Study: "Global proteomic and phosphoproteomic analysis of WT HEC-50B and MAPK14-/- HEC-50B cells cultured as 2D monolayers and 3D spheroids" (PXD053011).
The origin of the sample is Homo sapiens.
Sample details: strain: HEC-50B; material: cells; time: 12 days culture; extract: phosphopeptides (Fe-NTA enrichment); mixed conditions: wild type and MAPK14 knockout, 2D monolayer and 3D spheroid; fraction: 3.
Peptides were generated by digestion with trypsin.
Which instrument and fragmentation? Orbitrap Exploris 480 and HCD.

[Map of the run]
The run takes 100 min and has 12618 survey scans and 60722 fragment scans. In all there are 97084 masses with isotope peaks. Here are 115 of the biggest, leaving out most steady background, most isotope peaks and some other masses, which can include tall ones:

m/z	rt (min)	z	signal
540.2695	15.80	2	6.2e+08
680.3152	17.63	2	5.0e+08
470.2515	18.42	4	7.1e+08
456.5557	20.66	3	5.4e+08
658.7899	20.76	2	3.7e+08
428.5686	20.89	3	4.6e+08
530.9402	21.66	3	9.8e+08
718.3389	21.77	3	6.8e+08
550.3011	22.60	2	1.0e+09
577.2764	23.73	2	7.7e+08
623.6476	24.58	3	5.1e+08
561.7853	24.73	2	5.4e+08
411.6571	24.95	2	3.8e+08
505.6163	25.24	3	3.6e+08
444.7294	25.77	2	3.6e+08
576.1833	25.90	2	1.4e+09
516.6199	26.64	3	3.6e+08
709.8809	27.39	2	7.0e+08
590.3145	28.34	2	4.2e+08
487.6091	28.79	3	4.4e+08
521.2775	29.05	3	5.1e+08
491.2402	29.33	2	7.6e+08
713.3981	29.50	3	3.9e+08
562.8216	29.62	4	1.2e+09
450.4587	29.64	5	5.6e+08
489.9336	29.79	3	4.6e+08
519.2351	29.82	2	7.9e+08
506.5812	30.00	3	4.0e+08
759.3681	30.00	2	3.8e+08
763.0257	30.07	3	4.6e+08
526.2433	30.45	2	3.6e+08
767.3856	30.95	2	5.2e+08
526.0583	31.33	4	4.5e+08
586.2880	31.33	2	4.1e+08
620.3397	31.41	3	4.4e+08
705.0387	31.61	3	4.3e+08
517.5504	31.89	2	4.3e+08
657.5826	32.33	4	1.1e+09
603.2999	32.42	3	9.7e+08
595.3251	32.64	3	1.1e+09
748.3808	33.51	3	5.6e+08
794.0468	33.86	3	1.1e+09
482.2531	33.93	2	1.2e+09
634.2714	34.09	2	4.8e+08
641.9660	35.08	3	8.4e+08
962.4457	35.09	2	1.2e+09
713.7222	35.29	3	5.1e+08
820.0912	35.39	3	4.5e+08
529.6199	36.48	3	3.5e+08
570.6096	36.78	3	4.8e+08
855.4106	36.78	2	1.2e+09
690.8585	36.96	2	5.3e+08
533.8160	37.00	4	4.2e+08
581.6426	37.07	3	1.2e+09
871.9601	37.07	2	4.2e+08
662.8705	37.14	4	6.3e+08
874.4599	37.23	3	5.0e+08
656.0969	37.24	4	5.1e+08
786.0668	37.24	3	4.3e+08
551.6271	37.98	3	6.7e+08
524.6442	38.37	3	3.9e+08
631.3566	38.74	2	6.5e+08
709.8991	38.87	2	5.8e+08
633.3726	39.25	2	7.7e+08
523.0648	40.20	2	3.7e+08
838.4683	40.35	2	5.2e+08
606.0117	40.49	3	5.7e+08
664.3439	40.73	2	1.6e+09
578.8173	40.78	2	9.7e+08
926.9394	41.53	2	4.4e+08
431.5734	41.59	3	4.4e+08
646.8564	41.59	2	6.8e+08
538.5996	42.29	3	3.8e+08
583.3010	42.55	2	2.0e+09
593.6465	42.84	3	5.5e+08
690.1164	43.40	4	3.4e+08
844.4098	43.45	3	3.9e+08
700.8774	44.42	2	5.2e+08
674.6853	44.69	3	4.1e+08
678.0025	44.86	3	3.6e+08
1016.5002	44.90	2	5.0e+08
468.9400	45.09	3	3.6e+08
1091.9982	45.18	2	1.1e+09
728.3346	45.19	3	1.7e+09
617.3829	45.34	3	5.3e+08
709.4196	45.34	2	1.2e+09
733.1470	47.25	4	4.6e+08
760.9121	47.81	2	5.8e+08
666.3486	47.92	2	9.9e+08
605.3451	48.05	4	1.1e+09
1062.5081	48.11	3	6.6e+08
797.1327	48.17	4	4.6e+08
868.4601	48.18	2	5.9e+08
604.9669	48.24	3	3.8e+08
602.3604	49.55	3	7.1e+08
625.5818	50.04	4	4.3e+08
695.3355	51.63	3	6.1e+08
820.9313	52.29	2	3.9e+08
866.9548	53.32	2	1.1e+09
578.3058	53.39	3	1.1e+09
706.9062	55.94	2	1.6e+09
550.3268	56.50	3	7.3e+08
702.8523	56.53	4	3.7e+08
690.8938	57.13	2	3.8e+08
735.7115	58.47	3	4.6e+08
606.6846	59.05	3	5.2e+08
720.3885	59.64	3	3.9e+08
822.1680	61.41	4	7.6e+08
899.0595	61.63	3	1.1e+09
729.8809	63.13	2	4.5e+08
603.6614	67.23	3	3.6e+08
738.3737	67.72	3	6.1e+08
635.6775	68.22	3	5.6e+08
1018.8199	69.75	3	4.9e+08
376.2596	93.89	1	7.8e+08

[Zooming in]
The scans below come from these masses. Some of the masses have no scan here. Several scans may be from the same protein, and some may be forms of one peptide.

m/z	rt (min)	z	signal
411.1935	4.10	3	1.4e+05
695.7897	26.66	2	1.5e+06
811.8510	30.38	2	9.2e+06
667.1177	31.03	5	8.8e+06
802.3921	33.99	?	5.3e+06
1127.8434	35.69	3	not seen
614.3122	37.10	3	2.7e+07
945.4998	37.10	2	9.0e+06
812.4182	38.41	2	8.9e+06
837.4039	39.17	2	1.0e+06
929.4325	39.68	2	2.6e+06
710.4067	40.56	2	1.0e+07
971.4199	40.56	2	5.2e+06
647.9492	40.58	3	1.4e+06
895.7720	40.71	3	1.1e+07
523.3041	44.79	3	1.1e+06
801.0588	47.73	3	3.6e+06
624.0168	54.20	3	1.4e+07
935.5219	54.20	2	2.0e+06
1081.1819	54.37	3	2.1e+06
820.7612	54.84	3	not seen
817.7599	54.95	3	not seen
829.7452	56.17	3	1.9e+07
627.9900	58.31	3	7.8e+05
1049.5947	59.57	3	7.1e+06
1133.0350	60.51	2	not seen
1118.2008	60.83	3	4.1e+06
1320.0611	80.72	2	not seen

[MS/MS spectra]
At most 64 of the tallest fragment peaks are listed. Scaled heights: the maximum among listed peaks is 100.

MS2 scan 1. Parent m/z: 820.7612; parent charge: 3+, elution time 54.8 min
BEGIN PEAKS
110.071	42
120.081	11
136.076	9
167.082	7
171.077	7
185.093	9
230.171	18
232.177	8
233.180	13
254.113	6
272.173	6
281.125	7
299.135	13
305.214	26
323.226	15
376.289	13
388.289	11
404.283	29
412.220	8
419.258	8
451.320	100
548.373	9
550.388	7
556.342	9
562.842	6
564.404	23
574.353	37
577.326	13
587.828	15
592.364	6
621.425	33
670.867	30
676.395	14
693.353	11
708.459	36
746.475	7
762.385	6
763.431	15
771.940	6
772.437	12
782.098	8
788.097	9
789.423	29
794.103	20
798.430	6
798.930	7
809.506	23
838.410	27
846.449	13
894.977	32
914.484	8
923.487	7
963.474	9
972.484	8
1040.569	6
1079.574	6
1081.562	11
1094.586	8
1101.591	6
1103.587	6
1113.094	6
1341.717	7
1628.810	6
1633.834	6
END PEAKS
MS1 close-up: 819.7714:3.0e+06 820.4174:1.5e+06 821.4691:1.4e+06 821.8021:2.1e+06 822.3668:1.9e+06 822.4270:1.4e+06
Ions assigned: 451.320 y1 +K(tmtpro); 564.404 y2 +L; 562.842 y6++; 846.449 y11++; 894.977 y12++ +P; 404.283 b1 +(tmtpro)-V; 574.353 b3-H3PO4; 376.289 a1; 788.097 p-H3PO4+++; 120.081 imm(F); 305.214 intact tag
Putative peptide: (tmtpro)-VTS(ph)PPPEEDRFQELK(tmtpro)
ID confidence: 95%
Other possibilities: -
From: BLOC-2 complex member HPS5 (HPS5, Q9UPZ3)

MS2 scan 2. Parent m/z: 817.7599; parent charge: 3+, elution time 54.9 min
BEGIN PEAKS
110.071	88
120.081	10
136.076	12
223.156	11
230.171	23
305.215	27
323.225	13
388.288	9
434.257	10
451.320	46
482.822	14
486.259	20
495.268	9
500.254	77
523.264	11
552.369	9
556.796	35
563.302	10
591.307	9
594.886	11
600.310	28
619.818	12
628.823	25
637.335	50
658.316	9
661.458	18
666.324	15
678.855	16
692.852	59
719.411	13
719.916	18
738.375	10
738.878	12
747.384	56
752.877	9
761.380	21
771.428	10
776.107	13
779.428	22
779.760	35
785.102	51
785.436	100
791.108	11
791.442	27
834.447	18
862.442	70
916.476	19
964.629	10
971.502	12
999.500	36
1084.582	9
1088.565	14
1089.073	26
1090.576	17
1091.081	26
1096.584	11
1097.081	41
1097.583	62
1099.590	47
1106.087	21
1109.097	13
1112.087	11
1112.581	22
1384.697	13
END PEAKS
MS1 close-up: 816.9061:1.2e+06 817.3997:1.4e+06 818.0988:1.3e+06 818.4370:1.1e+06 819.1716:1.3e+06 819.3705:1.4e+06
Ions assigned: 451.320 y1 +K(tmtpro); 661.458 y3 +PL; 964.629 y5 +RF; 482.822 y5++; 719.411 y9++; 434.257 b1 +(tmtpro)-E; 563.302 b2 +E; 916.476 b5-H3PO4; 785.102 p-H3PO4+++; 120.081 imm(F); 305.215 intact tag; 719.916 y9++ 13C; 785.436 p-H3PO4+++ 13C
Putative peptide: (tmtpro)-EEQRS(ph)PFNDRFPLK(tmtpro)
ID confidence: 90%
Other possibilities: -
From: Pre-mRNA cleavage complex 2 protein Pcf11 (PCF11, O94913)

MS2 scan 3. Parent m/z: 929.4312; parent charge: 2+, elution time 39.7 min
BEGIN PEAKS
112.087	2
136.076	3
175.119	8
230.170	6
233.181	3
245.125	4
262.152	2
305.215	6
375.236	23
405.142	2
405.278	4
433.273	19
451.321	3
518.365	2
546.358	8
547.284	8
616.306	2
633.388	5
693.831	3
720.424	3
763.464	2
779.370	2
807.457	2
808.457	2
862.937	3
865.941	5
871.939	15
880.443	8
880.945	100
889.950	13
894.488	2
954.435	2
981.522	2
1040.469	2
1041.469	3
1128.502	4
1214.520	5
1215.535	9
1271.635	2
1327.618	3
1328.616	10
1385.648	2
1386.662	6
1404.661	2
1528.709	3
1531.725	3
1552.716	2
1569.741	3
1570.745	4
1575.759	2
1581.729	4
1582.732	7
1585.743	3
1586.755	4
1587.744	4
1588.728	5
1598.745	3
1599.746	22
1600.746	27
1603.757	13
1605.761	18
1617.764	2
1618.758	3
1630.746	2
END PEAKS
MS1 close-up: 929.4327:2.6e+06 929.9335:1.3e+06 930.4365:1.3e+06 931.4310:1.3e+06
Ions assigned: 175.119 y1 +R; 262.152 y2 +S; 375.236 y3 +I; 547.284 y5 +GD; 433.273 b1 +(tmtpro)-Q; 546.358 b2 +L; 633.388 b3 +S; 720.424 b4 +S; 807.457 b5 +S; 894.488 b6 +S; 981.522 b7 +S; 245.125 y2-NH3; 616.306 y6-H3PO4; 779.370 y7-H3PO4; 1040.469 y10-H3PO4; 1214.520 y12-H3PO4; 1327.618 y13-H3PO4; 1385.648 b11-H3PO4; 405.278 a1; 518.365 a2; 880.443 p-H3PO4++; 112.087 imm(R-NH3); 136.076 imm(Y); 305.215 intact tag
Putative peptide: (tmtpro)-QLSSSSSYS(ph)GDISR
ID confidence: 99%
Other possibilities: -
From: Multidrug resistance-associated protein 1 (ABCC1, P33527)

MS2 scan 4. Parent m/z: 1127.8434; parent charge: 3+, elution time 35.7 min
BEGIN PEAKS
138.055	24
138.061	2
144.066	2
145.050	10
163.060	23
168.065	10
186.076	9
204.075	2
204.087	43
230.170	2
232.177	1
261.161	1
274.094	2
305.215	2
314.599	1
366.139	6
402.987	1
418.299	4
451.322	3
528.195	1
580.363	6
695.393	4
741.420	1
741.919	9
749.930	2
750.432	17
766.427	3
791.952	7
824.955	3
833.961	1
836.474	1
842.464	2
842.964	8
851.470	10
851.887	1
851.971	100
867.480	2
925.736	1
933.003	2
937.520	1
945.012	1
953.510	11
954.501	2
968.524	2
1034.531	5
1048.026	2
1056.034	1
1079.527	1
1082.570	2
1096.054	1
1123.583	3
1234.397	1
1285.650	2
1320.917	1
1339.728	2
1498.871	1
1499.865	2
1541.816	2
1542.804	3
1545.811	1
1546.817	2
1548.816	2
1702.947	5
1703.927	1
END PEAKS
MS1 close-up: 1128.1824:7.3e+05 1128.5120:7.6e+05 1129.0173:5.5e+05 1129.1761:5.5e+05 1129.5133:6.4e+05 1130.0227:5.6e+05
Ions assigned: 451.322 y1 +K(tmtpro); 580.363 y2 +E; 695.393 y3 +D; 766.427 y4 +A; 867.480 y5 +T; 968.524 y6 +T; 1082.570 y7 +N; 418.299 b1 +(tmtpro)-I; 138.055 HexNAc fragment oxonium; 144.066 HexNAc fragment oxonium; 168.065 HexNAc-2H2O oxonium; 186.076 HexNAc-H2O oxonium; 204.087 HexNAc oxonium; 274.094 NeuAc-H2O oxonium; 366.139 HexHexNAc oxonium; 528.195 Hex2HexNAc oxonium; 750.432 Y0++; 851.971 Y1++; 953.510 Y2++; 1034.531 Y3++; 1499.865 Y0; 1702.947 Y1; 305.215 intact tag
Putative peptide: (tmtpro)-INTTADEK(tmtpro) plus an N-glycan near 1882 Da; its composition is open
ID confidence: 90%
Other possibilities: -
From: Disintegrin and metalloproteinase domain-containing protein 10 (ADAM10, O14672)

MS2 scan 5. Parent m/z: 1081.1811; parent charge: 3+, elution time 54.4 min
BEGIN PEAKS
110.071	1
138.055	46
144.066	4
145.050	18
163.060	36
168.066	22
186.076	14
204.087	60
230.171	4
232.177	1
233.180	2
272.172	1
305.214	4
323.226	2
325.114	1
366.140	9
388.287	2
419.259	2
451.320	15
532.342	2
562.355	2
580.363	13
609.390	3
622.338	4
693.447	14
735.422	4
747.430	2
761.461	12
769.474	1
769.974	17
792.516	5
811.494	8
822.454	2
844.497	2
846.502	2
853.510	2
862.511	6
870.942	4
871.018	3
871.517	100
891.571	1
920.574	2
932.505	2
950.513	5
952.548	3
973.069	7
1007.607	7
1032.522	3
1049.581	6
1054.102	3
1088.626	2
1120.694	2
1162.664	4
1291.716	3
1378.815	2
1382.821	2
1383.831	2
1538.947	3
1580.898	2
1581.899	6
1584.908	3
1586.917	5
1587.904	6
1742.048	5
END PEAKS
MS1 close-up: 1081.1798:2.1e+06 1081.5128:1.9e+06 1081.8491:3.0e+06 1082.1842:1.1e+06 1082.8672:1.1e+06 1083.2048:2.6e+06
Ions assigned: 451.320 y1 +K(tmtpro); 580.363 y2 +E; 693.447 y3 +L; 792.516 y4 +V; 920.574 y5 +Q; 1007.607 y6 +S; 1120.694 y7 +I; 419.259 b1 +(tmtpro)-N; 532.342 b2 +I; 747.430 b4 +SQ; 846.502 b5 +V; 1088.626 b7 +LE; 562.355 y2-H2O; 138.055 HexNAc fragment oxonium; 144.066 HexNAc fragment oxonium; 168.066 HexNAc-2H2O oxonium; 186.076 HexNAc-H2O oxonium; 204.087 HexNAc oxonium; 366.140 HexHexNAc oxonium; 769.974 Y0++; 871.517 Y1++; 1538.947 Y0; 305.214 intact tag
Putative peptide: (tmtpro)-N(HexNAc2Hex8)ISQVLEK(tmtpro)
ID confidence: 90%
Other possibilities: -
From: Disintegrin and metalloproteinase domain-containing protein 10 (ADAM10, O14672)

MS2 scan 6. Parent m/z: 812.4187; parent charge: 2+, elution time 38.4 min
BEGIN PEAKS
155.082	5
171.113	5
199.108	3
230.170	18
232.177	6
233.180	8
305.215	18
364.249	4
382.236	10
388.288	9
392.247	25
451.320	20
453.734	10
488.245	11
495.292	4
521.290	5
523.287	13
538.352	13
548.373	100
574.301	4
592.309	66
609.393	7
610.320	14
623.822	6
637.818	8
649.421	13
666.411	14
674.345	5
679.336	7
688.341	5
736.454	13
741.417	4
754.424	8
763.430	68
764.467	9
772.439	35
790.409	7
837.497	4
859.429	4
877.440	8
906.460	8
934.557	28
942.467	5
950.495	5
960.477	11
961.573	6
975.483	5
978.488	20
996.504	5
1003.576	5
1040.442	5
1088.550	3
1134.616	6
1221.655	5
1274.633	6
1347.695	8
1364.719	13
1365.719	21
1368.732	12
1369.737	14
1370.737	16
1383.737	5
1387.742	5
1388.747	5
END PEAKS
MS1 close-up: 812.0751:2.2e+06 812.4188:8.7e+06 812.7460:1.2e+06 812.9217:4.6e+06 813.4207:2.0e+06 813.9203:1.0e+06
Ions assigned: 451.320 y1 +K(tmtpro); 548.373 y2 +P; 649.421 y3 +T; 736.454 y4 +S; 837.497 y5 +T; 934.557 y6 +P; 392.247 b1 +(tmtpro)-S; 523.287 b2 +M; 1003.576 y7-H3PO4; 1134.616 y8-H3PO4; 592.309 b3-H3PO4; 790.409 b5-H3PO4; 877.440 b6-H3PO4; 978.488 b7-H3PO4; 364.249 a1; 495.292 a2; 763.430 p-H3PO4++; 171.113 internal PT-CO; 199.108 internal PT; 305.215 intact tag
Putative peptide: (tmtpro)-SMS(ph)PTSTPK(tmtpro)
ID confidence: 95%
Other possibilities: -
From: Pre-mRNA cleavage complex 2 protein Pcf11 (PCF11, O94913)

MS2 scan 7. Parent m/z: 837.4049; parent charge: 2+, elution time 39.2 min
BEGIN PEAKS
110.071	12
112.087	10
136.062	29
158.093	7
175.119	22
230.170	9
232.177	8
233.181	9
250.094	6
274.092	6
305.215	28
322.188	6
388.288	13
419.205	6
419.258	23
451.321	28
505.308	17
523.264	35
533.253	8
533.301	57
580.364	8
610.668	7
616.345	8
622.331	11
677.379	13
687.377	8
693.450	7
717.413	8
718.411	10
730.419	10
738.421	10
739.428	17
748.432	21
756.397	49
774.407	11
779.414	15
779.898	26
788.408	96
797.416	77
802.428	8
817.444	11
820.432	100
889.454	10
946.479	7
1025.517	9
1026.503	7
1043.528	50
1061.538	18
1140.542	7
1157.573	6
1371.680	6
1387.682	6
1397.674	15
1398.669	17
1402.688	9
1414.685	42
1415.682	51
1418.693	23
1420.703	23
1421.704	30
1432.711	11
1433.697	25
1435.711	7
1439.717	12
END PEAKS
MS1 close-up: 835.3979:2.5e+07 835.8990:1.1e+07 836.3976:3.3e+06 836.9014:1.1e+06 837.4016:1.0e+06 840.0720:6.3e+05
Ions assigned: 175.119 y1 +R; 322.188 y2 +F; 523.264 y4 +SN; 622.331 y5 +V; 820.432 y7 +PT; 419.258 b1 +(tmtpro)-N; 533.301 b2 +N; 687.377 b4 +PG; 158.093 y1-NH3; 419.205 y3-NH3; 802.428 y7-H2O; 889.454 y8-H3PO4; 946.479 y9-H3PO4; 1043.528 y10-H3PO4; 1157.573 y11-H3PO4; 756.397 b5-H3PO4; 505.308 a2; 788.408 p-H3PO4++; 112.087 imm(R-NH3); 305.215 intact tag
Putative peptide: (tmtpro)-NNPGS(ph)PTVSNFR
ID confidence: 98%
Other possibilities: -
From: Isoform 2 of TSC22 domain family protein 3 (TSC22D3, Q99576-3)

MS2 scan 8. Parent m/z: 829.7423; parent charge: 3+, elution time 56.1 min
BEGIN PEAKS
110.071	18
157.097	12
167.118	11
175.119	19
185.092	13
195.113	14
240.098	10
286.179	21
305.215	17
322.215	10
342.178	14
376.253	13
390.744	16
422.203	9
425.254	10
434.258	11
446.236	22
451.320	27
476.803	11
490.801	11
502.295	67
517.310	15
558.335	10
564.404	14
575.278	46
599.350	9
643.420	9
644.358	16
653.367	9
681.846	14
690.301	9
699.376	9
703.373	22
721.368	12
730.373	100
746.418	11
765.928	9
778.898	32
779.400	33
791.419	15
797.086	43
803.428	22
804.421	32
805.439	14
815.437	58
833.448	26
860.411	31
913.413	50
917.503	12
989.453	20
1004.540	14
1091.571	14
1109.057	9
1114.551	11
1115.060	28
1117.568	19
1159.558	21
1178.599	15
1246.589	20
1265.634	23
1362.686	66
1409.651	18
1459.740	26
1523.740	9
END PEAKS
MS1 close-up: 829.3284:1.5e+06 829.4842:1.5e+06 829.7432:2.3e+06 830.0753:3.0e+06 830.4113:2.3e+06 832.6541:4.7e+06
Ions assigned: 175.119 y1 +R; 517.310 y5; 703.373 y7 +GE; 804.421 y8 +T; 917.503 y9 +L; 1004.540 y10 +S; 1091.571 y11 +S; 1178.599 y12 +S; 1265.634 y13 +S; 1362.686 y14 +P; 681.846 y14++; 1459.740 y15 +P; 730.373 y15++; 778.898 y16++ +P; 376.253 b1 +(tmtpro)-A; 721.368 y15-H2O++; 502.295 b3-H3PO4; 599.350 b4-H3PO4; 746.418 b5-H3PO4; 833.448 b6-H3PO4; 913.413 b6-H2O; 797.086 p-H3PO4+++; 157.097 internal SP-CO; 167.118 internal PP-CO; 185.092 internal SP; 195.113 internal PP; 305.215 intact tag; 779.400 y16++ 13C
Putative peptide: (tmtpro)-AGS(ph)PFSPPPSSSSLTGEAAISR
ID confidence: 99%
Other possibilities: -
From: PDZ and LIM domain protein 2 (PDLIM2, Q96JY6)

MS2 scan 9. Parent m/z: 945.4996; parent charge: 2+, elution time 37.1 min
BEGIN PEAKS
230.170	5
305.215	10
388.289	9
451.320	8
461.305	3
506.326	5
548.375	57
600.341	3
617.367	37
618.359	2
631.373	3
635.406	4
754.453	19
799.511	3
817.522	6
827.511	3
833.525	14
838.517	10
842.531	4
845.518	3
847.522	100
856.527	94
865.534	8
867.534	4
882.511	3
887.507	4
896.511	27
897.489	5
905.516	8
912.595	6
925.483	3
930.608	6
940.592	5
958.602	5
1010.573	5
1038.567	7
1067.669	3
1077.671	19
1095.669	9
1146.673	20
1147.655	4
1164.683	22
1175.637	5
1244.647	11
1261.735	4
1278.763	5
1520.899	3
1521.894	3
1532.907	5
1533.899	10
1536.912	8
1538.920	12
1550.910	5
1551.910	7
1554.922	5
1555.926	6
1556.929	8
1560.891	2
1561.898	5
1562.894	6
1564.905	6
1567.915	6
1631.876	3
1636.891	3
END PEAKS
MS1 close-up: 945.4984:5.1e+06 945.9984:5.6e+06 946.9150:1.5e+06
Ions assigned: 451.320 y1 +K(tmtpro); 548.375 y2 +P; 925.483 b5; 1038.567 b6 +I; 1175.637 b7 +H; 754.453 y4-H3PO4; 867.534 y5-H3PO4; 1077.671 y7-H3PO4; 617.367 b3-H3PO4; 827.511 b5-H3PO4; 940.592 b6-H3PO4; 1244.647 b8-H3PO4; 897.489 a5; 1010.573 a6; 896.511 p-H3PO4++; 305.215 intact tag
Putative peptide: (tmtpro)-SRS(ph)PIIHS(ph)PK(tmtpro)
ID confidence: 80%
Other possibilities: (tmtpro)-S(ph)RSPIIHS(ph)PK(tmtpro) 20%
The fragments leave the site open.
From: Pre-mRNA cleavage complex 2 protein Pcf11 (PCF11, O94913)

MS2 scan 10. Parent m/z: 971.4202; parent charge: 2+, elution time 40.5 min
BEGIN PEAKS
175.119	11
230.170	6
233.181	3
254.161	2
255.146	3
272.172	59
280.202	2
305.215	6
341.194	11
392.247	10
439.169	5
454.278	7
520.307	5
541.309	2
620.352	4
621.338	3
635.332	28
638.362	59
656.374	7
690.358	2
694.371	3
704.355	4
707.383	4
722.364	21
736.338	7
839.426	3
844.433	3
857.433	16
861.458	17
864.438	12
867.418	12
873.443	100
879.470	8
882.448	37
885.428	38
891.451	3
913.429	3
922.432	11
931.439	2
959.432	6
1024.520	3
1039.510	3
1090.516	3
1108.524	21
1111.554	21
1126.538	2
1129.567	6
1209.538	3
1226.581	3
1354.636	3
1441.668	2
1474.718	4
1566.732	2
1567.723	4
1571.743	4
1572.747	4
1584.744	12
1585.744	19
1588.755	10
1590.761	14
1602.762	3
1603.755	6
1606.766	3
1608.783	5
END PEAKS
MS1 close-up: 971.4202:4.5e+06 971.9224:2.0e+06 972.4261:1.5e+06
Ions assigned: 175.119 y1 +R; 272.172 y2 +P; 439.169 y3 +S(ph); 736.338 y6 +PSL; 392.247 b1 +(tmtpro)-S; 520.307 b2 +Q; 635.332 b3 +D; 722.364 b4 +S; 885.428 b5 +Y; 1039.510 b7 +PG; 254.161 y2-H2O; 255.146 y2-NH3; 341.194 y3-H3PO4; 454.278 y4-H3PO4; 541.309 y5-H3PO4; 638.362 y6-H3PO4; 959.432 y9-H3PO4; 1209.538 y11-H3PO4; 704.355 b4-H2O; 867.418 b5-H2O; 1108.524 b8-H3PO4; 694.371 a4; 857.433 a5; 922.432 p-H3PO4++; 305.215 intact tag
Putative peptide: (tmtpro)-SQDSYPGS(ph)PSLS(ph)PR
ID confidence: 99%
Other possibilities: -
From: Ran-binding protein 10 (RANBP10, Q6VN20)

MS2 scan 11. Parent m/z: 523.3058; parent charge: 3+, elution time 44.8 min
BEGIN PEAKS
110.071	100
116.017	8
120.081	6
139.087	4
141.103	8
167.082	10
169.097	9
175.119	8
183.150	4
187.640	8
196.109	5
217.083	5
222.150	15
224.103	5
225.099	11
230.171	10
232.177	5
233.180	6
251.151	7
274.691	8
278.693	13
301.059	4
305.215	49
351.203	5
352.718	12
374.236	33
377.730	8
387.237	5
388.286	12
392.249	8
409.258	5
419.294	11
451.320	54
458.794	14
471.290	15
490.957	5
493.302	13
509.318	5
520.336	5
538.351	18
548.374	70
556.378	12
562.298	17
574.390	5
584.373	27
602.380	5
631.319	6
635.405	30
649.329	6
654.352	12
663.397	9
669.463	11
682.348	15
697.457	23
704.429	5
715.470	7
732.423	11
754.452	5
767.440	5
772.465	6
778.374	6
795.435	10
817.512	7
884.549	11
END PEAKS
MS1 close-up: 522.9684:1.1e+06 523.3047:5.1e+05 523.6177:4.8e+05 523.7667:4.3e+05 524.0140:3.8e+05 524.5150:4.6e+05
Ions assigned: 451.320 y1 +K(tmtpro); 548.374 y2 +P; 274.691 y2++; 635.405 y3 +S; 772.465 y4 +H; 682.348 b3 +(tmtpro)-S(ph)PI; 795.435 b4 +I; 754.452 y4-H2O; 377.730 y4-H2O++; 471.290 b2-H3PO4; 584.373 b3-H3PO4; 697.457 b4-H3PO4; 654.352 a3; 767.440 a4; 225.099 internal HS; 251.151 internal IH; 110.071 imm(H); 305.215 intact tag
Putative peptide: (tmtpro)-S(ph)PIIHSPK(tmtpro) selected as M+1
ID confidence: 99%
Other possibilities: -
From: Pre-mRNA cleavage complex 2 protein Pcf11 (PCF11, O94913)

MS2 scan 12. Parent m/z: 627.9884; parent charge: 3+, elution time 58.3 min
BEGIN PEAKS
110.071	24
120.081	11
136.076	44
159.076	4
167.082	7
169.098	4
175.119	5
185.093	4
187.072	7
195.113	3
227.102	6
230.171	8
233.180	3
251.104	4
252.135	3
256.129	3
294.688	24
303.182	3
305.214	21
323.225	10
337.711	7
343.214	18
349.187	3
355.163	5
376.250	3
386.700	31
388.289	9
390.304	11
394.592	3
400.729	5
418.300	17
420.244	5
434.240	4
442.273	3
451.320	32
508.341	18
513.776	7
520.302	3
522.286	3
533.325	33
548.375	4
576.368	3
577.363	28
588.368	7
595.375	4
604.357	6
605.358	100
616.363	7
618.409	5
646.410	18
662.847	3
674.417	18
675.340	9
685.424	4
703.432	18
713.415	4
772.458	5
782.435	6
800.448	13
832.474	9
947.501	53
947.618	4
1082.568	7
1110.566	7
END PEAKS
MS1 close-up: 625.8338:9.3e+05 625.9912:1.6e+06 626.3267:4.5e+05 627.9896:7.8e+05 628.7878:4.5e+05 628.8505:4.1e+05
Ions assigned: 451.320 y1 +K(tmtpro); 508.341 y2 +G; 675.340 y3 +S(ph); 386.700 y4++ +P; 418.300 b1 +(tmtpro)-L; 533.325 b2 +D; 646.410 b3 +L; 703.432 b4 +G; 832.474 b5 +E; 947.501 b6 +D; 1110.566 b7 +Y; 577.363 y3-H3PO4; 674.417 y4-H3PO4; 337.711 y4-H3PO4++; 685.424 b4-H2O; 390.304 a1; 618.409 a3; 1082.568 a7; 159.076 internal GE-CO; 187.072 internal GE; 136.076 imm(Y); 305.214 intact tag
Putative peptide: (tmtpro)-LDLGEDYPS(ph)GK(tmtpro)
ID confidence: 99%
Other possibilities: -
From: ATP-dependent RNA helicase DHX15 (DHX15, O43143)

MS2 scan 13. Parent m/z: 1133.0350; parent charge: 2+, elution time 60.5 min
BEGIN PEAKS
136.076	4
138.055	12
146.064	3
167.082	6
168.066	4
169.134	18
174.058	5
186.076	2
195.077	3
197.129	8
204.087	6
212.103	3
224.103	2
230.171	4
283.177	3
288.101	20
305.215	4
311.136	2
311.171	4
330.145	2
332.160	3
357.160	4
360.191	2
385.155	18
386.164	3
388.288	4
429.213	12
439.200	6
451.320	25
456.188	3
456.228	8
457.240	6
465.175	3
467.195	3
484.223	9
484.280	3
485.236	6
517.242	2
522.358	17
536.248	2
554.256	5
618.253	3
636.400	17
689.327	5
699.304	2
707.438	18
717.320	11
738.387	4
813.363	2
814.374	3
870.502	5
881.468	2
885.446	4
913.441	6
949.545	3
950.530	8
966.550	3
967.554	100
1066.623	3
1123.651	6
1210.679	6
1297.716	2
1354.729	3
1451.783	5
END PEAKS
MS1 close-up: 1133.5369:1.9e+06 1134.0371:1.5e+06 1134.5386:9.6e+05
Ions assigned: 451.320 y1 +K(tmtpro); 522.358 y2 +A; 636.400 y3 +N; 707.438 y4 +A; 870.502 y5 +Y; 967.554 y6 +P; 1066.623 y7 +V; 1123.651 y8 +G; 1210.679 y9 +S; 1297.716 y10 +S; 1354.729 y11 +G; 1451.783 y12 +P; 174.058 b1 +(ac)-M; 288.101 b2 +N; 385.155 b3 +P; 484.223 b4 +V; 950.530 y6-NH3; 467.195 b4-NH3; 813.363 b7-H3PO4; 146.064 a1; 357.160 a3; 456.228 a4; 169.134 internal PV-CO; 197.129 internal PV; 212.103 internal NP; 311.171 internal NPV; 332.160 internal PYA; 360.191 internal PVY; 485.236 internal PGSSGV; 517.242 internal PYANA; 136.076 imm(Y); 305.215 intact tag
Putative peptide: (ac)-MNPVYS(ph)PGSSGVPYANAK(tmtpro)
ID confidence: 98%
Other possibilities: -
From: Myelin-associated neurite-outgrowth inhibitor (FAM168B, A1KXE4)

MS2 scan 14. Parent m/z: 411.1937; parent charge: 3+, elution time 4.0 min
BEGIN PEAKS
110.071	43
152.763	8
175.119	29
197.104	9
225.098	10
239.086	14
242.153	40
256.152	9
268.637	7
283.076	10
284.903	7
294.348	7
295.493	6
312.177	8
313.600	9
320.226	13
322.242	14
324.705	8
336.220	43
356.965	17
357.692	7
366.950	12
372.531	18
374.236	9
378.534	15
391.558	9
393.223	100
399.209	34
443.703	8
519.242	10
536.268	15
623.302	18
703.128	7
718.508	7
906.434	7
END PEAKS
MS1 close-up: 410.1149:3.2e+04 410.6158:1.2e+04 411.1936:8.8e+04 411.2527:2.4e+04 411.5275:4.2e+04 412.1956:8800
Ions assigned: 175.119 y1 +R; 312.177 y2 +H; 399.209 y3 +S; 536.268 y4 +H; 268.637 y4++; 623.302 y5 +S; 519.242 y4-NH3; 256.152 b2-H3PO4++; 378.534 p-H3PO4+++; 110.071 imm(H)
Putative peptide: (tmtpro)-S(ph)HSHSHR
ID confidence: 99%
Other possibilities: -
From: Transformer-2 protein homolog alpha (TRA2A, Q13595)

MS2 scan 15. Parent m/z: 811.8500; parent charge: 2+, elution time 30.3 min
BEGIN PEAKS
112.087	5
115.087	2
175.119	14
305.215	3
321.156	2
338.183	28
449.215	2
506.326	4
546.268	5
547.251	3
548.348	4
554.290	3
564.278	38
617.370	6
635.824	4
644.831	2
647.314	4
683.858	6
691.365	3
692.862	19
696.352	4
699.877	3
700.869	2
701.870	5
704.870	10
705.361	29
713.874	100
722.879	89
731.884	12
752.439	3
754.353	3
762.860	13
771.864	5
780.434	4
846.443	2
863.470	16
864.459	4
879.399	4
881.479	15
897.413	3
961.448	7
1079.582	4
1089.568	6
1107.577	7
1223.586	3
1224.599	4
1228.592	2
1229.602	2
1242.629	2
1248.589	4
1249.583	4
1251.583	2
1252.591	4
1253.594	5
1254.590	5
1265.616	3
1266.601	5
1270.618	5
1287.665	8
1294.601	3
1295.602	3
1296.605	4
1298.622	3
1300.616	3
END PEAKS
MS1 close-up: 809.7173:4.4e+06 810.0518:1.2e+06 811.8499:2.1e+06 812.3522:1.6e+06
Ions assigned: 175.119 y1 +R; 338.183 y2 +Y; 564.278 y4 +PE; 548.348 b2 +(tmtpro)-SR; 321.156 y2-NH3; 449.215 y3-H2O; 546.268 y4-H2O; 547.251 y4-NH3; 647.314 y5-H3PO4; 617.370 b3-H3PO4; 780.434 b4-H3PO4; 961.448 b5-H3PO4; 762.860 p-H3PO4++; 112.087 imm(R-NH3); 305.215 intact tag
Putative peptide: (tmtpro)-SRS(ph)YT(ph)PEYR
ID confidence: 65%
Other possibilities: (tmtpro)-S(ph)RSYT(ph)PEYR 30%
The fragments leave the site open.
From: Transformer-2 protein homolog alpha (TRA2A, Q13595)

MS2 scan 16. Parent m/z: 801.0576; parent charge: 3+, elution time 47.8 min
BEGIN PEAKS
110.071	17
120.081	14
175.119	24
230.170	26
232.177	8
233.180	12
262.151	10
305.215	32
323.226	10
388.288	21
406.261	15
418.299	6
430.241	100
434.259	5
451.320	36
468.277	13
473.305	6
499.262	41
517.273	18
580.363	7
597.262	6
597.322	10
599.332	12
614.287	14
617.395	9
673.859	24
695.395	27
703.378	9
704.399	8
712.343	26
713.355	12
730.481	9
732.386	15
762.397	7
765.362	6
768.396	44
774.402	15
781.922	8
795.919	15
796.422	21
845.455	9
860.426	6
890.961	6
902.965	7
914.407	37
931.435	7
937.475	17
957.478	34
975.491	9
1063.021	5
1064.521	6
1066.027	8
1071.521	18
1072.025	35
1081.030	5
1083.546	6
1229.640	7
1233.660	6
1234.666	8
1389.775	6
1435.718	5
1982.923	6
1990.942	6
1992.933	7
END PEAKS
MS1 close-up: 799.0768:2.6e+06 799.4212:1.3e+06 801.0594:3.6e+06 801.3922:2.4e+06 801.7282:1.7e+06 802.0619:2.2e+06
Ions assigned: 175.119 y1 +R; 262.151 y2 +S; 430.241 y4 +PA; 468.277 b1 +(tmtpro)-Y; 597.322 b2 +E; 712.343 b3 +D; 914.407 b5 +SD; 673.859 b6++ +K(tmtpro); 795.919 b8++ +PF; 845.455 b9++ +V; 902.965 b10++ +D; 499.262 y5-H3PO4; 614.287 y6-H3PO4; 713.355 y7-H3PO4; 860.426 y8-H3PO4; 957.478 y9-H3PO4; 1389.775 y10-H3PO4; 695.395 y10-H3PO4++; 796.422 y12-H3PO4++; 937.475 b11-H3PO4++; 768.396 p-H3PO4+++; 120.081 imm(F); 305.215 intact tag
Putative peptide: (tmtpro)-YEDSDK(tmtpro)PFVDS(ph)PASR
ID confidence: 99%
Other possibilities: -
From: Pre-mRNA cleavage complex 2 protein Pcf11 (PCF11, O94913)

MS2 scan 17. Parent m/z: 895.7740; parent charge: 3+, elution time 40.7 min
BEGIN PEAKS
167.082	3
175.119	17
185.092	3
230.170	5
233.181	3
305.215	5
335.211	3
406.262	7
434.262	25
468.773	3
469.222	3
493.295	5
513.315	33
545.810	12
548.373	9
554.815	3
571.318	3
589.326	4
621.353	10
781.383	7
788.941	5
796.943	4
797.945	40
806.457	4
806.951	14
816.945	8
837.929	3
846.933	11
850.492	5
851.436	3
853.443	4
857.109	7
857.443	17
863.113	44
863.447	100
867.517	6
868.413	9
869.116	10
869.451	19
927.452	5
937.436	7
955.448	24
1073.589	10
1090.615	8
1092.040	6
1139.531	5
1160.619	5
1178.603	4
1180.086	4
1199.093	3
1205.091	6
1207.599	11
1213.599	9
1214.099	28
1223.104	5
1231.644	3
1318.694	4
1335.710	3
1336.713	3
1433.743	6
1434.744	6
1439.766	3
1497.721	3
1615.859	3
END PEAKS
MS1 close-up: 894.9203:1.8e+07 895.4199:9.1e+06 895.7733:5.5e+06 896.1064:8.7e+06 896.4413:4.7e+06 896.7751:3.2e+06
Ions assigned: 175.119 y1 +R; 513.315 y4 +PQI; 335.211 y5++ +R; 867.517 y7 +PT; 434.262 y7++; 406.262 b1 +(tmtpro)-T; 493.295 b2 +S; 621.353 b3 +Q; 781.383 b4 +C(cam); 868.413 b5 +S; 955.448 b6 +S; 1139.531 b8 +PS; 1497.721 b12; 850.492 y7-NH3; 468.773 y8-H3PO4++; 1090.615 y10-H3PO4; 545.810 y10-H3PO4++; 589.326 y11-H3PO4++; 1335.710 y13-H3PO4; 816.945 y16-H3PO4++; 937.436 b6-H2O; 927.452 a6; 863.113 p-H3PO4+++; 305.215 intact tag; 863.447 p-H3PO4+++ 13C; 1336.713 y13-H3PO4 13C
Putative peptide: (tmtpro)-TSQC(cam)SSPSLSASPGS(ph)PTRPQIR
ID confidence: 98%
Other possibilities: -
From: Isoform 4 of Zinc finger E-box-binding homeobox 1 (ZEB1, P37275-4) (or a close relative)

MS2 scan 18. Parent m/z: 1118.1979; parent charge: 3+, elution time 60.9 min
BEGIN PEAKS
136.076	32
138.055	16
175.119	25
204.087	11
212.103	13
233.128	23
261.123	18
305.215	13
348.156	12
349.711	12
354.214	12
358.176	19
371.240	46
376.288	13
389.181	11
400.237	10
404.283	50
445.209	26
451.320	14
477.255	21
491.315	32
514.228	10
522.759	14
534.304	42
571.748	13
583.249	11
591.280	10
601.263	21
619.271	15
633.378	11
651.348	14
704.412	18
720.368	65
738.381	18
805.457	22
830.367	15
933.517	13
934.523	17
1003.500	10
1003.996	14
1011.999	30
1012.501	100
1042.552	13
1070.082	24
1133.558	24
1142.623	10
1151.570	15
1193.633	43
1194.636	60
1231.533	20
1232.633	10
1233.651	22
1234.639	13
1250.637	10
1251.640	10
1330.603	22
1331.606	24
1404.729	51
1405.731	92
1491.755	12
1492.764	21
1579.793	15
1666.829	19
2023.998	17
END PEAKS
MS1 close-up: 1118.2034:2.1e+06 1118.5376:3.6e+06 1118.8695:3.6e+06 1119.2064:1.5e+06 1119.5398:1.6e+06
Ions assigned: 175.119 y1 +R; 371.240 y3 +PV; 534.304 y4 +Y; 633.378 y5 +V; 704.412 y6 +A; 805.457 y7 +T; 933.517 y8 +Q; 1193.633 y10 +PY; 1404.729 y12 +PN; 1491.755 y13 +S; 1011.999 y18++; 404.283 b1 +(tmtpro)-V; 491.315 b2 +S; 651.348 b3 +C(cam); 738.381 b4 +S; 1231.533 b9; 1330.603 b10 +V; 354.214 y3-NH3; 720.368 b4-H2O; 1133.558 b9-H3PO4; 1232.633 b10-H3PO4; 376.288 a1; 212.103 internal PN; 233.128 internal PY-CO; 261.123 internal PY; 348.156 internal PYS; 358.176 internal PPY; 389.181 internal PYQ; 445.209 internal PPYS; 619.271 internal PPYSSS; 136.076 imm(Y); 305.215 intact tag; 1194.636 y10 13C; 1331.606 b10 13C; 1492.764 y13 13C
Putative peptide: (tmtpro)-VSC(cam)SPTS(ph)GAVPPYSSSPNPYQTAVYPVR
ID confidence: 45%
Other possibilities: (tmtpro)-VSC(cam)SPT(ph)SGAVPPYSSSPNPYQTAVYPVR 30%; (tmtpro)-VSC(cam)S(ph)PTSGAVPPYSSSPNPYQTAVYPVR 20%
The fragments leave the site open.
From: Myelin-associated neurite-outgrowth inhibitor (FAM168B, A1KXE4)

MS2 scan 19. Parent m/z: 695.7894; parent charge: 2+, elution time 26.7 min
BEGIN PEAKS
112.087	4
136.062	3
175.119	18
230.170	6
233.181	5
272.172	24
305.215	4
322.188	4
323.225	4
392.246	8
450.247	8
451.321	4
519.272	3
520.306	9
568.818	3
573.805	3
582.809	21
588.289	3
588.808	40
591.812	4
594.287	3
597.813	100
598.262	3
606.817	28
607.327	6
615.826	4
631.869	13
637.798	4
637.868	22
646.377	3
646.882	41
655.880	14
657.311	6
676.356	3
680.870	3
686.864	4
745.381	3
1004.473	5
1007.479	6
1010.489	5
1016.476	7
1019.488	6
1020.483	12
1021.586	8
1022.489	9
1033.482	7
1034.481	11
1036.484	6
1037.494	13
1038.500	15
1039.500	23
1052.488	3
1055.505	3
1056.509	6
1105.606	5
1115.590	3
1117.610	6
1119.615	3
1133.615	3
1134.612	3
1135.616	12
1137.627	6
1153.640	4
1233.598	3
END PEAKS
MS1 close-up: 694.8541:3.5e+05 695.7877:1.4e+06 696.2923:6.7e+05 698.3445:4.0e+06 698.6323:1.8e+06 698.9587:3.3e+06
Ions assigned: 175.119 y1 +R; 322.188 y2 +F; 450.247 y3 +Q; 392.246 b1 +(tmtpro)-S; 520.306 b2 +Q; 519.272 y4-H3PO4; 676.356 b4-H3PO4; 112.087 imm(R-NH3); 305.215 intact tag
Putative peptide: (tmtpro)-SQSS(ph)S(ph)QFR
ID confidence: 75%
Other possibilities: (tmtpro)-SQS(ph)SS(ph)QFR 10%
The fragments leave the site open.
From: Serine/threonine-protein phosphatase 2A 56 kDa regulatory subunit epsilon isoform (PPP2R5E, Q16537)

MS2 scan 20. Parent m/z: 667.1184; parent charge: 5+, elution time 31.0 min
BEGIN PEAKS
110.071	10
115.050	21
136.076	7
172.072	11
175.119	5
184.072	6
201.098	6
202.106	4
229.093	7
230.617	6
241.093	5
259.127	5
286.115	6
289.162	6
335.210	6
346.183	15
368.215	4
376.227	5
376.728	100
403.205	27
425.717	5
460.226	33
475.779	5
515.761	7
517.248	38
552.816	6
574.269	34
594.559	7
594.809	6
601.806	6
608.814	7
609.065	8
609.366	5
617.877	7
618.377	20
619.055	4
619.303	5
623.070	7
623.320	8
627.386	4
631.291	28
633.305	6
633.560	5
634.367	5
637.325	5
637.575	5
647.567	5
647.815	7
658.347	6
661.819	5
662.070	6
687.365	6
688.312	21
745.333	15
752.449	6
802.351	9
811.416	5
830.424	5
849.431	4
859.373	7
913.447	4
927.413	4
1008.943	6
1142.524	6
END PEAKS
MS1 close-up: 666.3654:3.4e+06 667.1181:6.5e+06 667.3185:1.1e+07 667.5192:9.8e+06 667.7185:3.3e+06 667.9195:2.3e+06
Ions assigned: 175.119 y1 +R; 289.162 y3 +GG; 346.183 y4 +G; 403.205 y5 +G; 202.106 y5++; 460.226 y6 +G; 230.617 y6++; 517.248 y7 +G; 259.127 y7++; 574.269 y8 +G; 631.291 y9 +G; 688.312 y10 +G; 745.333 y11 +G; 802.351 y12 +G; 859.373 y13 +G; 927.413 y24++; 1008.943 y25++ +Y; 1142.524 y28++ +PGI; 335.210 b3++ +(tmtpro)-RAH; 425.717 b4++ +T(ph); 601.806 b8++; 658.347 b9++ +I; 752.449 b4-H3PO4; 376.728 b4-H3PO4++; 475.779 b6-H3PO4++; 515.761 b6-H2O++; 552.816 b8-H3PO4++; 115.050 internal GG; 172.072 internal GGG; 229.093 internal GGGG; 110.071 imm(H); 136.076 imm(Y)
Putative peptide: (tmtpro)-RAHT(ph)PTPGIYMGRPTHSGGGGGGGGGGGGGGGGR
ID confidence: 95%
Other possibilities: -
From: Transformer-2 protein homolog alpha (TRA2A, Q13595)

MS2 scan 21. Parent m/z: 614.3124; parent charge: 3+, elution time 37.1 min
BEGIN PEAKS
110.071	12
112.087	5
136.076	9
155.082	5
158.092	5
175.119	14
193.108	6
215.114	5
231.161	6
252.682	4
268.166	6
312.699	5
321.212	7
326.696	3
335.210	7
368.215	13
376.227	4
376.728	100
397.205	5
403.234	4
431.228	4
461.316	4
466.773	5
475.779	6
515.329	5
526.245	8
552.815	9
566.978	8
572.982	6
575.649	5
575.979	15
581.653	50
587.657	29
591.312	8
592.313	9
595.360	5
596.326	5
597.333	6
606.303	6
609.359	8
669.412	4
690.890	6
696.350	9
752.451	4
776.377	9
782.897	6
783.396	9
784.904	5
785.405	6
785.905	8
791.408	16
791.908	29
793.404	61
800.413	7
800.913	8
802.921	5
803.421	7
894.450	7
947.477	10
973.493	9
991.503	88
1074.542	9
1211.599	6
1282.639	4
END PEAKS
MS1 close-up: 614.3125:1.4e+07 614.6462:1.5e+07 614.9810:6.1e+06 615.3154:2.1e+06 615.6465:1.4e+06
Against scan 20, this peptide measures about 1490.64 Da lighter. Recurring here: scan 20's b3++ and y1. Moved by the same mass, divided by the ion's charge: scan 20's y28++ to 397.205 (y7++ here).
Ions assigned: 175.119 y1 +R; 526.245 y4 +YMG; 696.350 y6 +GI; 793.404 y7 +P; 397.205 y7++; 894.450 y8 +T; 991.503 y9 +P; 461.316 b1 +(tmtpro)-R; 231.161 b1++; 669.412 b3 +AH; 335.210 b3++; 947.477 b5 +T(ph)P; 158.092 y1-NH3; 215.114 y2-NH3; 776.377 y7-NH3; 973.493 y9-H2O; 1074.542 y10-H3PO4; 1211.599 y11-H3PO4; 606.303 y11-H3PO4++; 1282.639 y12-H3PO4; 515.329 b2-NH3; 326.696 b3-NH3++; 752.451 b4-H3PO4; 376.728 b4-H3PO4++; 475.779 b6-H3PO4++; 552.815 b8-H3PO4++; 609.359 b9-H3PO4++; 690.890 b10-H3PO4++; 581.653 p-H3PO4+++; 155.082 internal PG; 268.166 internal PGI; 431.228 internal PGIY; 110.071 imm(H); 112.087 imm(R-NH3); 136.076 imm(Y)
Putative peptide: (tmtpro)-RAHT(ph)PTPGIYMGR
ID confidence: 99%
Other possibilities: -
From: Transformer-2 protein homolog alpha (TRA2A, Q13595)

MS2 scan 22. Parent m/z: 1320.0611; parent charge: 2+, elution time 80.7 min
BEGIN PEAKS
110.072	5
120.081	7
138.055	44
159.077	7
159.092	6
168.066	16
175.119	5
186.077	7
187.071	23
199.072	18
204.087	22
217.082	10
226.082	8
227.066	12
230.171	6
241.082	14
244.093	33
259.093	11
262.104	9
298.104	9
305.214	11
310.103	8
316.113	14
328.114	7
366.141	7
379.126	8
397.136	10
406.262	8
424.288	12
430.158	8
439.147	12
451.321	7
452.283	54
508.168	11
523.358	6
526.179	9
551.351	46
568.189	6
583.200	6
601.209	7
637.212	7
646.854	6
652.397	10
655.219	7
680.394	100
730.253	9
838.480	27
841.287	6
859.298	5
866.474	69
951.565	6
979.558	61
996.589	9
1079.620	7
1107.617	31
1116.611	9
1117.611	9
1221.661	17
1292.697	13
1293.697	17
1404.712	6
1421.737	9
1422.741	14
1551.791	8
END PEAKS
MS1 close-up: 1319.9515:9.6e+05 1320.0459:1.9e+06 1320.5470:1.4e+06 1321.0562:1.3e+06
Ions assigned: 262.104 y2 +EN; 452.283 b1 +(tmtpro)-F; 551.351 b2 +V; 680.394 b3 +E; 866.474 b4 +W; 979.558 b5 +L; 1107.617 b6 +Q; 1221.661 b7 +N; 1292.697 b8 +A; 1421.737 b9 +E; 244.093 y2-H2O; 430.158 y4-H2O; 1404.712 b9-NH3; 424.288 a1; 523.358 a2; 652.397 a3; 838.480 a4; 951.565 a5; 1079.620 a6; 159.077 internal EG-CO; 187.071 internal EG; 199.072 internal ES-H2O; 217.082 internal ES; 241.082 internal EE-H2O; 259.093 internal EE; 298.104 internal EGE-H2O; 316.113 internal EGE; 120.081 imm(F); 159.092 imm(W); 305.214 intact tag; 1293.697 b8 13C; 1422.741 b9 13C
Putative peptide: (tmtpro)-FVEWLQNAEEES(ph)ESEGEEN
ID confidence: 60%
Other possibilities: (tmtpro)-FVEWLQNAEEESES(ph)EGEEN 40%
The fragments leave the site open.
From: eIF5-mimic protein 1 (BZW2, Q9Y6E2)

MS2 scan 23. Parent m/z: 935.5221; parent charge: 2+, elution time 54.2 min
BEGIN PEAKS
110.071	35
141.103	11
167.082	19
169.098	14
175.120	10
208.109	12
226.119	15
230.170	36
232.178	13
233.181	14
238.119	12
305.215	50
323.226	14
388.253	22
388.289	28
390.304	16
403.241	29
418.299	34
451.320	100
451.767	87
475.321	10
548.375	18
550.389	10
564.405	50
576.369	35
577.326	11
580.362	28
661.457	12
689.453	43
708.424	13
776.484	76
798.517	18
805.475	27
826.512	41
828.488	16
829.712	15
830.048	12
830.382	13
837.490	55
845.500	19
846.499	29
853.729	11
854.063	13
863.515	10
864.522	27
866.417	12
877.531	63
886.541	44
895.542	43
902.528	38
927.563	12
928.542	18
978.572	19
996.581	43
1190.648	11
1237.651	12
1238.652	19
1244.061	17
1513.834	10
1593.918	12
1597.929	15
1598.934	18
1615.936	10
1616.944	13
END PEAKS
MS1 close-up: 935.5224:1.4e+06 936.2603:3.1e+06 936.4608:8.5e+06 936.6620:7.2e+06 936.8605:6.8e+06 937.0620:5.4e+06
Ions assigned: 451.320 y1 +K(tmtpro); 564.405 y2 +L; 776.484 y4 +PD; 418.299 b1 +(tmtpro)-I; 475.321 b2 +G; 576.369 b3 +T; 689.453 b4 +L; 826.512 b5 +H; 927.563 b6 +T; 845.500 y5-H3PO4; 996.581 b7-H3PO4; 390.304 a1; 548.375 a3; 661.457 a4; 798.517 a5; 886.541 p-H3PO4++; 110.071 imm(H); 305.215 intact tag
Putative peptide: (tmtpro)-IGTLHTS(ph)PDLK(tmtpro)
ID confidence: 98%
Other possibilities: -
From: BLOC-2 complex member HPS5 (HPS5, Q9UPZ3)

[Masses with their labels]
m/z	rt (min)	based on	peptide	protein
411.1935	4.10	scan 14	(tmtpro)-S(ph)HSHSHR	TRA2A
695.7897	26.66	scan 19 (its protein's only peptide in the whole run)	(tmtpro)-SQSS(ph)S(ph)QFR (site uncertain)	PPP2R5E (rests on one peptide)
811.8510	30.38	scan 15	(tmtpro)-SRS(ph)YT(ph)PEYR (site uncertain)	TRA2A
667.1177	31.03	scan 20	(tmtpro)-RAHT(ph)PTPGIYMGRPTHSGGGGGGGGGGGGGGGGR	TRA2A
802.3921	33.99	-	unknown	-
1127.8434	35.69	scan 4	(tmtpro)-INTTADEK(tmtpro) carrying about 1882 Da of N-glycan of unsettled composition	ADAM10
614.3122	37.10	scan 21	(tmtpro)-RAHT(ph)PTPGIYMGR	TRA2A
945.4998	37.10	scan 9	(tmtpro)-SRS(ph)PIIHS(ph)PK(tmtpro) (site uncertain)	PCF11
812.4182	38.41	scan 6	(tmtpro)-SMS(ph)PTSTPK(tmtpro)	PCF11
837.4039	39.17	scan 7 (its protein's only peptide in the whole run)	(tmtpro)-NNPGS(ph)PTVSNFR	TSC22D3 (rests on one peptide)
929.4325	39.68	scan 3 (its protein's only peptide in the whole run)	(tmtpro)-QLSSSSSYS(ph)GDISR	ABCC1 (rests on one peptide)
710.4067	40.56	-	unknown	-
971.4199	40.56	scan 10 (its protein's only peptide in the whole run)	(tmtpro)-SQDSYPGS(ph)PSLS(ph)PR	RANBP10 (rests on one peptide)
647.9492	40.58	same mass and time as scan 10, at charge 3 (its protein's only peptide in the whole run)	(tmtpro)-SQDSYPGS(ph)PSLS(ph)PR	RANBP10 (rests on one peptide)
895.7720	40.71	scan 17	(tmtpro)-TSQC(cam)SSPSLSASPGS(ph)PTRPQIR	ZEB1 (or a close relative)
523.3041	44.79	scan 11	(tmtpro)-S(ph)PIIHSPK(tmtpro) selected as M+1	PCF11
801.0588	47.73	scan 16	(tmtpro)-YEDSDK(tmtpro)PFVDS(ph)PASR	PCF11
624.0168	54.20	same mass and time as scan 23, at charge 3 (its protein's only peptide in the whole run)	(tmtpro)-IGTLHTS(ph)PDLK(tmtpro)	HPS5 (rests on one peptide)
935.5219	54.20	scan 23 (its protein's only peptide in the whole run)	(tmtpro)-IGTLHTS(ph)PDLK(tmtpro)	HPS5 (rests on one peptide)
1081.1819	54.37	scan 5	(tmtpro)-N(HexNAc2Hex8)ISQVLEK(tmtpro)	ADAM10
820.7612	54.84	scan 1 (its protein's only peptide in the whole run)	(tmtpro)-VTS(ph)PPPEEDRFQELK(tmtpro)	HPS5 (rests on one peptide)
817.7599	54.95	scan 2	(tmtpro)-EEQRS(ph)PFNDRFPLK(tmtpro)	PCF11
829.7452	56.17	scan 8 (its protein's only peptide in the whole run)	(tmtpro)-AGS(ph)PFSPPPSSSSLTGEAAISR	PDLIM2 (rests on one peptide)
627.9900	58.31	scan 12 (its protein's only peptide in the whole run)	(tmtpro)-LDLGEDYPS(ph)GK(tmtpro)	DHX15 (rests on one peptide)
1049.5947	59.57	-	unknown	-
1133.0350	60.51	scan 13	(ac)-MNPVYS(ph)PGSSGVPYANAK(tmtpro)	FAM168B
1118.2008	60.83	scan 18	(tmtpro)-VSC(cam)SPTS(ph)GAVPPYSSSPNPYQTAVYPVR (site uncertain)	FAM168B
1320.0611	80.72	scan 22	(tmtpro)-FVEWLQNAEEES(ph)ESEGEEN (site uncertain)	BZW2

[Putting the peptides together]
- Scans 1 and 23: 2 peptides of BLOC-2 complex member HPS5 (HPS5, Q9UPZ3). These scans cover residues 557-567 and 600-614 of its 1129 residues.
- Scans 2, 6, 9, 11 and 16: 5 peptides of Pre-mRNA cleavage complex 2 protein Pcf11 (PCF11, O94913). These scans cover residues 487-496, 509-517, 701-714 and 718-732 of its 1555 residues.
- Scans 4 and 5: 2 peptides of Disintegrin and metalloproteinase domain-containing protein 10 (ADAM10, O14672). These scans cover residues 277-284 and 439-446 of its 748 residues.
- Scans 13 and 18: 2 peptides of Myelin-associated neurite-outgrowth inhibitor (FAM168B, A1KXE4). These scans cover residues 1-18 and 61-88 of its 195 residues.
- Scans 14, 15, 20 and 21: 4 peptides of Transformer-2 protein homolog alpha (TRA2A, Q13595). These scans cover residues 73-79, 84-92 and 199-232 of its 282 residues.